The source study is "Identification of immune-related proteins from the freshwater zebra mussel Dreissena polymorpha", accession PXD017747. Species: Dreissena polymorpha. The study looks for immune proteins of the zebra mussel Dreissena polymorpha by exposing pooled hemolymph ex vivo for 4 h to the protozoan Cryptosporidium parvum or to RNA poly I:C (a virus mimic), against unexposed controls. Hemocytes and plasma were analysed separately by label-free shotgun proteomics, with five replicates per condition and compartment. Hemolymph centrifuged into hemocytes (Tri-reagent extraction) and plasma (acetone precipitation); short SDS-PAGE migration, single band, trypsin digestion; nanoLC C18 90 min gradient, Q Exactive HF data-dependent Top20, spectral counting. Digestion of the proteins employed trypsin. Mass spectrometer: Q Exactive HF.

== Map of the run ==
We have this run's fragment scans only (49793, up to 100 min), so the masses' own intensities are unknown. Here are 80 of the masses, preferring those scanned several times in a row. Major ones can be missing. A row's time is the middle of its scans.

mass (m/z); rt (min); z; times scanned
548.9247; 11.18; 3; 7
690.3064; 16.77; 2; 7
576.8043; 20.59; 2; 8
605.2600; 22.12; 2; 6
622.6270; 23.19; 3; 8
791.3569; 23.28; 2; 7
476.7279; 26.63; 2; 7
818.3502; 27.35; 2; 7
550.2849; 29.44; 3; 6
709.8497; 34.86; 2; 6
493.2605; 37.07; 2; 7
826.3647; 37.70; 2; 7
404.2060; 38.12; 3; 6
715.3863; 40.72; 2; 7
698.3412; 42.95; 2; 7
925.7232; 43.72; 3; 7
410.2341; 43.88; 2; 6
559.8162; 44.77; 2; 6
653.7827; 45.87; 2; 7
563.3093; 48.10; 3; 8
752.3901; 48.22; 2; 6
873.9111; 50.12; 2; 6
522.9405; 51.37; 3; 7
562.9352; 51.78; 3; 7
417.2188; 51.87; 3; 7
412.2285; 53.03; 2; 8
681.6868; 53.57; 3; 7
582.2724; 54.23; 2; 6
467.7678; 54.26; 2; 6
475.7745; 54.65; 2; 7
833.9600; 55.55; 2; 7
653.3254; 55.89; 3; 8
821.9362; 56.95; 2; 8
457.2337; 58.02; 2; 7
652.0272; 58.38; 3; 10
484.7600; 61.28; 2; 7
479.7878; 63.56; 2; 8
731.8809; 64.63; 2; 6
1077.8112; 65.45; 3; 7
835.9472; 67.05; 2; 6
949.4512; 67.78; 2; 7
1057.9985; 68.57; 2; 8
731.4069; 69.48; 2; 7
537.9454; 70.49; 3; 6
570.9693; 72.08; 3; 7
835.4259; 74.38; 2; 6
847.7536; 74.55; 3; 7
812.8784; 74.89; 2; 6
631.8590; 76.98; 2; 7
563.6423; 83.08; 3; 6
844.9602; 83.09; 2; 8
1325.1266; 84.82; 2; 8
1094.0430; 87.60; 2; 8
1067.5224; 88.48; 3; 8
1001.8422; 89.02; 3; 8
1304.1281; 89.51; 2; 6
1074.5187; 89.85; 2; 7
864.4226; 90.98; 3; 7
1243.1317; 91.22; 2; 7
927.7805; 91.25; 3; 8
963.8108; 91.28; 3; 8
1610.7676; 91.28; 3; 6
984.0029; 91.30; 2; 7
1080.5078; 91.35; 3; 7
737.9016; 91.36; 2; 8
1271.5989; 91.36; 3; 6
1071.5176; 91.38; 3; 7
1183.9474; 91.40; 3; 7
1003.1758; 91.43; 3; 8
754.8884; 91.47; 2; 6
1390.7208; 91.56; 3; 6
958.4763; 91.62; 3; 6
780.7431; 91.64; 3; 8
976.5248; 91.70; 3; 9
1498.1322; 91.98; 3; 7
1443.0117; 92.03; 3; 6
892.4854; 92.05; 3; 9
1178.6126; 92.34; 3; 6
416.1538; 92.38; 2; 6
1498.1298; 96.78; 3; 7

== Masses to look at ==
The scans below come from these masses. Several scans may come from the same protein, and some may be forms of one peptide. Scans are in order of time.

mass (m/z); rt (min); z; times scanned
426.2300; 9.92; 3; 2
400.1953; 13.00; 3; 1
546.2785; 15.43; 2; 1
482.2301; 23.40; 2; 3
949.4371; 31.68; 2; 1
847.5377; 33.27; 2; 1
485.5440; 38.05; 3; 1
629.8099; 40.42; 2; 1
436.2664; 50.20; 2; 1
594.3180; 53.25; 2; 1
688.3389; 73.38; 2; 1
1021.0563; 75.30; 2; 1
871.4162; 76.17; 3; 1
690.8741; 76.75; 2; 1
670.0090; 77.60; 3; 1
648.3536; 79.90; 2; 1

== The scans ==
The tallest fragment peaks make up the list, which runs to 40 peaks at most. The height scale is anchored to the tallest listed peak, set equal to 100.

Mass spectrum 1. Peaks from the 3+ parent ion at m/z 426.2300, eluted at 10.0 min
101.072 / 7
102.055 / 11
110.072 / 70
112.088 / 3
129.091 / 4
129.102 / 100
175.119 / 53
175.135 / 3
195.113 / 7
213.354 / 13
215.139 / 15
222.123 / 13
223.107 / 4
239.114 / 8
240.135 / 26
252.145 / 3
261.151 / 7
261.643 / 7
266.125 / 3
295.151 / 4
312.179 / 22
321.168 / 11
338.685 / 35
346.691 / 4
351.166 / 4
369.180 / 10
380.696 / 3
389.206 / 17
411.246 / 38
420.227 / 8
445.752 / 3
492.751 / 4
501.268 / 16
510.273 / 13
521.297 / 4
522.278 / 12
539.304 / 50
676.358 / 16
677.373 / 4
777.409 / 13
Explained peaks:
- imm Q, 101.072
- a(1), 102.055
- imm H, 110.072
- imm R-17, 112.088
- y(1), 175.119
- int LT, 215.139
- int TH, 239.114
- b(2)-18, 240.135
- y(4)-17^2, 261.643
- int HQ, 266.125
- y(2)-17, 295.151
- y(2), 312.179
- y(5)^2, 338.685
- b(3)-18, 369.180
- y(6)-17^2, 380.696
- y(6)^2, 389.206
- y(3), 411.246
- precursor-18^3, 420.227
- y(7)^2, 445.752
- y(8)-18^2, 501.268
- y(8)^2, 510.273
- y(4)-18, 521.297
- y(4)-17, 522.278
- y(4), 539.304
- y(5), 676.358
- y(6), 777.409
Suggested sequence: EKELTHQVHR - confident, 99%
Source protein: Vinculin (DPMN_012852, A0A9D4N7T8)

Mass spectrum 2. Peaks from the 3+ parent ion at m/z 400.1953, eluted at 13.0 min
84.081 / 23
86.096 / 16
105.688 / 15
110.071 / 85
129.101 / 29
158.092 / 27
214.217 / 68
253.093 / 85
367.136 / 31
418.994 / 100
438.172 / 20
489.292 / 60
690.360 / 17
Explained peaks:
- imm K-17, 84.081
- imm H, 110.071
- y(1)-18, 129.101
- b(2), 253.093
- b(3), 367.136
- b(4), 438.172
- y(3), 489.292
- y(5), 690.360
Suggested sequence: DHNAASNWRK - confident, 99%
Source protein: Vinculin (DPMN_012852, A0A9D4N7T8)

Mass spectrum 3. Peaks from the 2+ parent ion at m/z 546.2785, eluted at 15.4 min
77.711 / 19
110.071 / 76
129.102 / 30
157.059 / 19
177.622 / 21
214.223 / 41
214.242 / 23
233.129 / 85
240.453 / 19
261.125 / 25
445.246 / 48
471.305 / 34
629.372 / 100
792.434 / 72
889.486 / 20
Explained peaks:
- y(1)-18, 129.102
- int PY-28, 233.129
- int PY, 261.125
- y(8)^2, 445.246
- y(4), 471.305
- y(6), 629.372
- y(7), 792.434
- y(8), 889.486
Suggested sequence: SDPYSAPARK - probable, 90%
Source protein: Vinculin (DPMN_012852, A0A9D4N7T8)

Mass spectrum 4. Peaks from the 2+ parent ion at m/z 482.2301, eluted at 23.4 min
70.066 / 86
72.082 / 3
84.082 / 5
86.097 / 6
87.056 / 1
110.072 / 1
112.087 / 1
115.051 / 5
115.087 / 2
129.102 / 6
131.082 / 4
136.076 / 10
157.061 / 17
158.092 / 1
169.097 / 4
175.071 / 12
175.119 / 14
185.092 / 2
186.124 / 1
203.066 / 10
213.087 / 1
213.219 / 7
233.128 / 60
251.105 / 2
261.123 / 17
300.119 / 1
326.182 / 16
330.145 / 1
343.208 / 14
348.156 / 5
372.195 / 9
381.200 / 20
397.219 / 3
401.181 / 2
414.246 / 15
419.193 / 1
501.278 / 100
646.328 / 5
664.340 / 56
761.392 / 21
Relative to scan 3, this peptide measures about 128.10 Da lighter. Shifted by that mass, divided by the ion's charge: that scan's y(4) to 343.208 (y(3) here), y(6) to 501.278 (y(5) here), y(7) to 664.340 (y(6) here), y(8) to 761.392 (y(7) here), y(8)^2 to 381.200 (y(7)^2 here).
Explained peaks:
- imm P, 70.066
- imm R-17, 112.087
- imm Y, 136.076
- y(1)-17, 158.092
- int AP, 169.097
- a(2), 175.071
- y(1), 175.119
- int DP-28, 185.092
- b(2), 203.066
- int DP, 213.087
- int PY-28, 233.128
- int PY, 261.123
- b(3), 300.119
- y(3)-17, 326.182
- int PYS-18, 330.145
- y(3), 343.208
- int PYS, 348.156
- y(7)-18^2, 372.195
- y(7)^2, 381.200
- y(4)-17, 397.219
- y(4), 414.246
- int PYSA, 419.193
- y(5), 501.278
- y(6)-18, 646.328
- y(6), 664.340
- y(7), 761.392
Suggested sequence: SDPYSAPAR - confident, 99%
Source protein: Vinculin (DPMN_012852, A0A9D4N7T8)

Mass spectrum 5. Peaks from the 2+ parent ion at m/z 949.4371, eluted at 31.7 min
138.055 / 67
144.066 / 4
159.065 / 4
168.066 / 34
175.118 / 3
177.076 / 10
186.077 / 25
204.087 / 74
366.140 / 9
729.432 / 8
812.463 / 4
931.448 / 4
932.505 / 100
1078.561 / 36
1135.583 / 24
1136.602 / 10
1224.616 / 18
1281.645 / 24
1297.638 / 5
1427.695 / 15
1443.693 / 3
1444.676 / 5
Explained peaks: -
Suggested sequence: unassigned

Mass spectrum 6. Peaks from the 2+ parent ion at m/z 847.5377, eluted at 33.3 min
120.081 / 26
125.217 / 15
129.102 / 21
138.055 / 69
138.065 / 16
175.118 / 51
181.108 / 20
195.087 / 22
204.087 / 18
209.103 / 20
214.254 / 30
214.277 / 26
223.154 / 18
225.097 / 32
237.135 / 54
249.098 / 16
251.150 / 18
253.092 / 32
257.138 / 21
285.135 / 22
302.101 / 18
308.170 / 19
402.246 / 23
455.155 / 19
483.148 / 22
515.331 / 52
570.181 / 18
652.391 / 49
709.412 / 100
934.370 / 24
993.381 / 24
Explained peaks: -
Suggested sequence: unknown

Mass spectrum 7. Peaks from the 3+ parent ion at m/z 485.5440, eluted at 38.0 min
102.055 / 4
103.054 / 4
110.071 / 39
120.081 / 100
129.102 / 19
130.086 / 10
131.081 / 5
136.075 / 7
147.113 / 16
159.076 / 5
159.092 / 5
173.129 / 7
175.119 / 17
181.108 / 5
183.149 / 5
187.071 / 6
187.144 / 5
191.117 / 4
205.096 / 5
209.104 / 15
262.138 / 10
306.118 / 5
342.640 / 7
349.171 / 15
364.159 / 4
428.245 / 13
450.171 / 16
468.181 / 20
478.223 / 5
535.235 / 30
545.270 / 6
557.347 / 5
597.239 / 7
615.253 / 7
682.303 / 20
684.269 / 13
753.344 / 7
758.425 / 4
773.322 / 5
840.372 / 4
Explained peaks:
- imm E, 102.055
- imm H, 110.071
- imm F, 120.081
- y(1)-18, 129.102
- y(1)-17, 130.086
- int SA-28, 131.081
- y(1), 147.113
- int SA, 159.076
- a(2), 181.108
- int AD, 187.071
- int FG, 205.096
- b(2), 209.104
- y(2), 262.138
- b(3)-18, 306.118
- b(7)-18^2, 342.640
- y(3), 349.171
- b(5)-18, 450.171
- b(5), 468.181
- y(5), 535.235
- b(12)^2, 597.239
- b(6), 615.253
- y(6), 682.303
- b(7)-18, 684.269
- y(7), 753.344
- b(8), 773.322
- y(8), 840.372
Suggested sequence: HADGSFSAFGESDK - confident, 99%
Source protein: Uncharacterized protein (DPMN_036581, A0A9D4RNZ0)

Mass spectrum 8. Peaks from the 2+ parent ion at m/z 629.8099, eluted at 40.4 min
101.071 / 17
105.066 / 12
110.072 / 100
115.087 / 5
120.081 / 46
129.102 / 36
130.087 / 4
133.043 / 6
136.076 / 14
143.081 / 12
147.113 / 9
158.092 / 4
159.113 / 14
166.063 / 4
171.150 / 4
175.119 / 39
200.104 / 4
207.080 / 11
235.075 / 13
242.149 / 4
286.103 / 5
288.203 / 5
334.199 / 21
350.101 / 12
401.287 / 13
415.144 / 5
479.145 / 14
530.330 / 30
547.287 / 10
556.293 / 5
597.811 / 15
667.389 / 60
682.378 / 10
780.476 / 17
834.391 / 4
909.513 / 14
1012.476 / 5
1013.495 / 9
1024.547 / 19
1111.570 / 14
Explained peaks:
- imm H, 110.072
- y(1)-17, 158.092
- y(1), 175.119
- a(2), 207.080
- b(2), 235.075
- b(3)-64, 286.103
- y(2), 288.203
- y(5)^2, 334.199
- b(3), 350.101
- y(3), 401.287
- b(4)-64, 415.144
- b(4), 479.145
- y(4), 530.330
- y(9)-18^2, 547.287
- y(9)^2, 556.293
- precursor-64^2, 597.811
- y(5), 667.389
- y(6), 780.476
- y(7), 909.513
- y(8), 1024.547
- y(9), 1111.570
Suggested sequence: M[Oxidation]SDEIHEIIR - confident, 99%
Source protein: Vinculin (DPMN_012852, A0A9D4N7T8)

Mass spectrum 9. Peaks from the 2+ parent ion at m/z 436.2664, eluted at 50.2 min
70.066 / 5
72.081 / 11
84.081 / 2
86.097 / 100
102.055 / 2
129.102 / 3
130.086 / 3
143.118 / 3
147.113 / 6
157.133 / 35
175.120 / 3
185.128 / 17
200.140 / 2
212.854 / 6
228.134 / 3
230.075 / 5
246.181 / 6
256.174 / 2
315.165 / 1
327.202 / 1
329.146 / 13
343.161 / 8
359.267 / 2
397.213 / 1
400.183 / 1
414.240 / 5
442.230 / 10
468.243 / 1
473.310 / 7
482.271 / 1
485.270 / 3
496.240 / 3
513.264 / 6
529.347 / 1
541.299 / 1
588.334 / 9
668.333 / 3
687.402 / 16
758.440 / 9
Explained peaks:
- imm V, 72.081
- imm K-17, 84.081
- imm L/I, 86.097
- y(1)-18, 129.102
- y(1)-17, 130.086
- y(1), 147.113
- a(2), 157.133
- b(2), 185.128
- int NL-28, 200.140
- int NL, 228.134
- y(2), 246.181
- int NLV, 327.202
- int VDN, 329.146
- int DNL, 343.161
- y(3), 359.267
- int AVDN, 400.183
- int VDNL, 442.230
- y(4), 473.310
- a(5), 485.270
- b(5)-17, 496.240
- b(5), 513.264
- y(5), 588.334
- y(6), 687.402
- y(7), 758.440
Suggested sequence: LAVDNLVK - confident, 99%
Source protein: Vinculin (DPMN_012852, A0A9D4N7T8)

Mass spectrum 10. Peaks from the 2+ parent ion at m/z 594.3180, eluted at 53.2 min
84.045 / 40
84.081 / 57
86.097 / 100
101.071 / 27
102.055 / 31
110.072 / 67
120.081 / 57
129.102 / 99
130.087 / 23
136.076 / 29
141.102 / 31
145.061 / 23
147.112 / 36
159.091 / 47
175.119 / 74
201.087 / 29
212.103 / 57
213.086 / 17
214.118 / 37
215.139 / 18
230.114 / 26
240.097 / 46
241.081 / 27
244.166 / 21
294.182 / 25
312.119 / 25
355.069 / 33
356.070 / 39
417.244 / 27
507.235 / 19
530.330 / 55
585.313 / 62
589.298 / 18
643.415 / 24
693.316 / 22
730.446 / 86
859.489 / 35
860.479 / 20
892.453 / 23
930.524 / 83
Explained peaks:
- imm E-18, 84.045
- imm L/I, 86.097
- a(1), 101.071
- imm E, 102.055
- y(1), 175.119
- int EA, 201.087
- a(2), 230.114
- b(2)-18, 240.097
- b(2)-17, 241.081
- b(3)-17, 312.119
- y(3), 417.244
- y(4), 530.330
- precursor-18^2, 585.313
- y(5), 643.415
- y(6), 730.446
- y(7), 859.489
- y(8), 930.524
Suggested sequence: QEAESILLER - confident, 99%
Source protein: Growth factor receptor-bound protein 2 (DPMN_030915, A0A9D4RHJ1)

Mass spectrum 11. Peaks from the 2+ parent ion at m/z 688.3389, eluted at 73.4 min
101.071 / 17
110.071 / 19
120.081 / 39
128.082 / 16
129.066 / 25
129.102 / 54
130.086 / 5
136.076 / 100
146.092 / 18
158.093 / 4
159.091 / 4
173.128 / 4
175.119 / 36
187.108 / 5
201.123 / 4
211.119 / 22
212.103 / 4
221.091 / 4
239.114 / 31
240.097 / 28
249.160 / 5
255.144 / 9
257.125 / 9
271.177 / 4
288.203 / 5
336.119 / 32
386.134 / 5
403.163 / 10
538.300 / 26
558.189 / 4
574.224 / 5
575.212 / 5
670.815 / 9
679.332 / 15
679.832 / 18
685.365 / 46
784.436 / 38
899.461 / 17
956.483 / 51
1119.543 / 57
Explained peaks:
- a(1), 101.071
- imm F, 120.081
- imm Y, 136.076
- y(1)-17, 158.093
- y(1), 175.119
- int YG, 221.091
- b(2)-18, 239.114
- b(2)-17, 240.097
- b(2), 257.125
- y(2)-17, 271.177
- y(2), 288.203
- int YGD, 336.119
- b(3)-17, 403.163
- y(4), 538.300
- b(5)-18, 574.224
- b(5)-17, 575.212
- precursor-18^2, 679.332
- precursor-18^2 isotope, 679.832
- y(5), 685.365
- y(6), 784.436
- y(7), 899.461
- y(8), 956.483
- y(9), 1119.543
Suggested sequence: QQYGDVFSYIR - confident, 99%
Source protein: Sulfotransferase domain-containing protein (DPMN_045902, A0A9D4I0C9)

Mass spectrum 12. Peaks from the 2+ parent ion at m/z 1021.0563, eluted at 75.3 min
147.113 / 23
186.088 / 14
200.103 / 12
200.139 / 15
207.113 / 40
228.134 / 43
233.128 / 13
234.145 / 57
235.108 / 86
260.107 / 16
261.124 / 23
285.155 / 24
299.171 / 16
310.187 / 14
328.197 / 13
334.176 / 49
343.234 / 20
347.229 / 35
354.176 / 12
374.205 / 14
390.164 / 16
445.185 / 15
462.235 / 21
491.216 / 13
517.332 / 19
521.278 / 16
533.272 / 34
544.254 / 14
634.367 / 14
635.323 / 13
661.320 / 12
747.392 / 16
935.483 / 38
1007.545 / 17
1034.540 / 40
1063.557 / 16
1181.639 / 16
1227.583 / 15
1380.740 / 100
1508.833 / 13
Explained peaks:
- y(1), 147.113
- int QA, 200.103
- int AK, 200.139
- a(2), 207.113
- int VQ, 228.134
- int PY-28, 233.128
- y(2), 234.145
- b(2), 235.108
- int PY, 261.124
- int VQA, 299.171
- int QAK, 328.197
- b(3), 334.176
- y(3), 347.229
- int PYI, 374.205
- b(4), 462.235
- int FIDD, 491.216
- y(5), 517.332
- int PYIF, 521.278
- b(5), 533.272
- y(7), 747.392
- y(9), 1007.545
- b(10), 1181.639
- y(12), 1380.740
- y(13), 1508.833
Suggested sequence: SFVQAKPYIFIDDAVISK - confident, 99%
Source protein: Uncharacterized protein (DPMN_036581, A0A9D4RNZ0)

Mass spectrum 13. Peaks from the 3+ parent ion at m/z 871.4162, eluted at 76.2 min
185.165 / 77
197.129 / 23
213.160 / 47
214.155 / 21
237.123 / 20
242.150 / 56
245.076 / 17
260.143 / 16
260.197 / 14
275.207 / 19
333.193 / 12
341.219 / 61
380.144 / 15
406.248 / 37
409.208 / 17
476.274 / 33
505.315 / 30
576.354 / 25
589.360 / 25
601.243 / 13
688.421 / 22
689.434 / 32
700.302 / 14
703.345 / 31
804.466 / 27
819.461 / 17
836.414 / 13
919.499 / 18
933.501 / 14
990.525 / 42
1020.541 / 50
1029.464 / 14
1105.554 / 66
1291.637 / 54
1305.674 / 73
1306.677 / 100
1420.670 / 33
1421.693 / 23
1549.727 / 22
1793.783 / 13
Explained peaks:
- a(2), 185.165
- b(2), 213.160
- int LQ-28, 214.155
- int LQ, 242.150
- int DE, 245.076
- int MK, 260.143
- y(2), 275.207
- b(3), 341.219
- int TYD, 380.144
- y(3), 406.248
- y(4), 505.315
- y(5), 576.354
- y(6), 689.434
- y(7), 804.466
- b(7), 819.461
- y(8), 919.499
- y(9), 990.525
- y(17)^2, 1029.464
- y(10), 1105.554
- y(11), 1291.637
- y(12), 1420.670
- y(13), 1549.727
- y(15), 1793.783
Suggested sequence: VLQLTTYDEEEWDADDLAVMKK - confident, 99%
Source protein: Vinculin (DPMN_012852, A0A9D4N7T8)

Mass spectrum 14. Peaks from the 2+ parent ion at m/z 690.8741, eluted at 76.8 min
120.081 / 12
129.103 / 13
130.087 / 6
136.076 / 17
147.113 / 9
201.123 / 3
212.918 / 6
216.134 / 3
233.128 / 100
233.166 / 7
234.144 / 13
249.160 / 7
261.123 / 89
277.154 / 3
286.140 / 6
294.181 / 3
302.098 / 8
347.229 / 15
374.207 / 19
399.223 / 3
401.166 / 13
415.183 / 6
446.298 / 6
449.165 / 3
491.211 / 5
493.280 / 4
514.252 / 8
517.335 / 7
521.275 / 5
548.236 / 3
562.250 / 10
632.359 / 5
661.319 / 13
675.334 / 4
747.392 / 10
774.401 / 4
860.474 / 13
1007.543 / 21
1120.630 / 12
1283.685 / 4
Compared with scan 12, this peptide measures about 660.36 Da lighter. Recurring here: scan 12's y(1), y(2), y(3), y(5), y(7) and y(9). Moved by the same mass: that scan's b(10) to 521.275 (b(4) here).
Explained peaks:
- imm F, 120.081
- y(1)-18, 129.103
- y(1)-17, 130.087
- imm Y, 136.076
- y(1), 147.113
- int IS, 201.123
- y(2)-18, 216.134
- a(2), 233.128
- y(2), 234.144
- int YI-28, 249.160
- b(2), 261.123
- int YI, 277.154
- int DAV, 286.140
- int DDA, 302.098
- y(3), 347.229
- b(3), 374.207
- int DAVI, 399.223
- int DDAV, 401.166
- int IDDA, 415.183
- y(4), 446.298
- int FIDD, 491.211
- a(4), 493.280
- y(5), 517.335
- b(4), 521.275
- y(6), 632.359
- y(7), 747.392
- y(8), 860.474
- y(9), 1007.543
- y(10), 1120.630
- y(11), 1283.685
Suggested sequence: PYIFIDDAVISK - confident, 99%
Source protein: Uncharacterized protein (DPMN_036581, A0A9D4RNZ0)

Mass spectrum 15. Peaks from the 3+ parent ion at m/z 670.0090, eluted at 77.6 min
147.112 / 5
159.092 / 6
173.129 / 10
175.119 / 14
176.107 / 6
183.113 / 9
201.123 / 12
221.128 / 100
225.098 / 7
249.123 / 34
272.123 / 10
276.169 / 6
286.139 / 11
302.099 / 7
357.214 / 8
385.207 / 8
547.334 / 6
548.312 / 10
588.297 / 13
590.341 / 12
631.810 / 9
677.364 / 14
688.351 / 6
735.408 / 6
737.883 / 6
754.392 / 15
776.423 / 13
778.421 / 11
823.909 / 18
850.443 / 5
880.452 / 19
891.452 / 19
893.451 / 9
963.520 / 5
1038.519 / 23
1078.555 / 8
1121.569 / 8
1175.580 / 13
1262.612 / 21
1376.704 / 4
Explained peaks:
- int IS-28, 173.129
- y(1), 175.119
- int IS-18, 183.113
- int IS, 201.123
- a(2), 221.128
- int SH, 225.098
- b(2), 249.123
- int GDV, 272.123
- y(2), 276.169
- int IGD, 286.139
- int IGDV, 385.207
- y(5), 548.312
- y(10)^2, 588.297
- y(11)^2, 631.810
- y(6), 677.364
- y(12)^2, 688.351
- y(13)^2, 737.883
- y(7), 776.423
- y(15)^2, 823.909
- y(16)^2, 880.452
- y(8), 891.452
- y(9), 1038.519
- y(10), 1175.580
- y(11), 1262.612
Suggested sequence: TFIGDVISHFDVESGKTR - confident, 99%
Source protein: VWFA domain-containing protein (DPMN_105193, A0A9D4K1N8)

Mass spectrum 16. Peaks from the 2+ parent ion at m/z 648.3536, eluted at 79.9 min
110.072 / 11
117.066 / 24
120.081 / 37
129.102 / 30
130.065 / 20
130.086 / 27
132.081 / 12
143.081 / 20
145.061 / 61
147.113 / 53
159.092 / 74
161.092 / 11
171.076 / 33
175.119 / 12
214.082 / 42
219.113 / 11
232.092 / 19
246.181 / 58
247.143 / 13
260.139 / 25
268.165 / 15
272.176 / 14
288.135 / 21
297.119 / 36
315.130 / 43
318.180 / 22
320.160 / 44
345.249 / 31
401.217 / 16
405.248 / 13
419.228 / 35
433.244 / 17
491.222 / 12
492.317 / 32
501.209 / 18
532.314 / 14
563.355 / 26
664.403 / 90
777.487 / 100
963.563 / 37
Explained peaks:
- a(2), 117.066
- imm F, 120.081
- y(1)-18, 129.102
- y(1)-17, 130.086
- b(2), 145.061
- y(1), 147.113
- imm W, 159.092
- b(3)-18, 214.082
- int AF, 219.113
- b(3), 232.092
- y(2), 246.181
- int FV, 247.143
- int TW-28, 260.139
- int TW, 288.135
- b(4)-18, 315.130
- int AFV, 318.180
- int TAF, 320.160
- y(3), 345.249
- int TWL, 401.217
- int TAFV, 419.228
- int LTAF, 433.244
- y(4), 492.317
- b(5)-18, 501.209
- y(5), 563.355
- y(6), 664.403
- y(7), 777.487
- y(8), 963.563
Suggested sequence: SGSTWLTAFVVK - confident, 99%
Source protein: Uncharacterized protein (DPMN_036581, A0A9D4RNZ0)

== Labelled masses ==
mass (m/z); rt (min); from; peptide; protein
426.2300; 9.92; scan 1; EKELTHQVHR; Vinculin (A0A9D4N7T8)
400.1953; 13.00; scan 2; DHNAASNWRK; Vinculin (A0A9D4N7T8)
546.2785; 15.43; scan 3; SDPYSAPARK; Vinculin (A0A9D4N7T8)
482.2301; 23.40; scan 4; SDPYSAPAR; Vinculin (A0A9D4N7T8)
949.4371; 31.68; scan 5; not assigned; -
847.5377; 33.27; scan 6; not assigned; -
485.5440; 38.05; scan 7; HADGSFSAFGESDK; Uncharacterized protein (A0A9D4RNZ0)
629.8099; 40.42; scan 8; M[Oxidation]SDEIHEIIR; Vinculin (A0A9D4N7T8)
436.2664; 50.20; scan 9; LAVDNLVK; Vinculin (A0A9D4N7T8)
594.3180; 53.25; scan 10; QEAESILLER; Growth factor receptor-bound protein 2 (A0A9D4RHJ1)
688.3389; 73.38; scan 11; QQYGDVFSYIR; Sulfotransferase domain-containing protein (A0A9D4I0C9)
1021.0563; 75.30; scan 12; SFVQAKPYIFIDDAVISK; Uncharacterized protein (A0A9D4RNZ0)
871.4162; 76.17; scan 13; VLQLTTYDEEEWDADDLAVMKK; Vinculin (A0A9D4N7T8)
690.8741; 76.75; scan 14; PYIFIDDAVISK; Uncharacterized protein (A0A9D4RNZ0)
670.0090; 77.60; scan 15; TFIGDVISHFDVESGKTR; VWFA domain-containing protein (A0A9D4K1N8)
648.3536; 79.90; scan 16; SGSTWLTAFVVK; Uncharacterized protein (A0A9D4RNZ0)

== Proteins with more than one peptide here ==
- Scans 1, 2, 3, 4, 8, 9 and 13: 7 peptides of Vinculin (DPMN_012852, A0A9D4N7T8). These scans cover residues 29-36, 77-86, 159-168, 216-247 and 684-693 of its 1009 residues.
- Scans 7, 12, 14 and 16: 4 peptides of Uncharacterized protein (DPMN_036581, A0A9D4RNZ0). These scans cover residues 1040-1083 of its 1116 residues.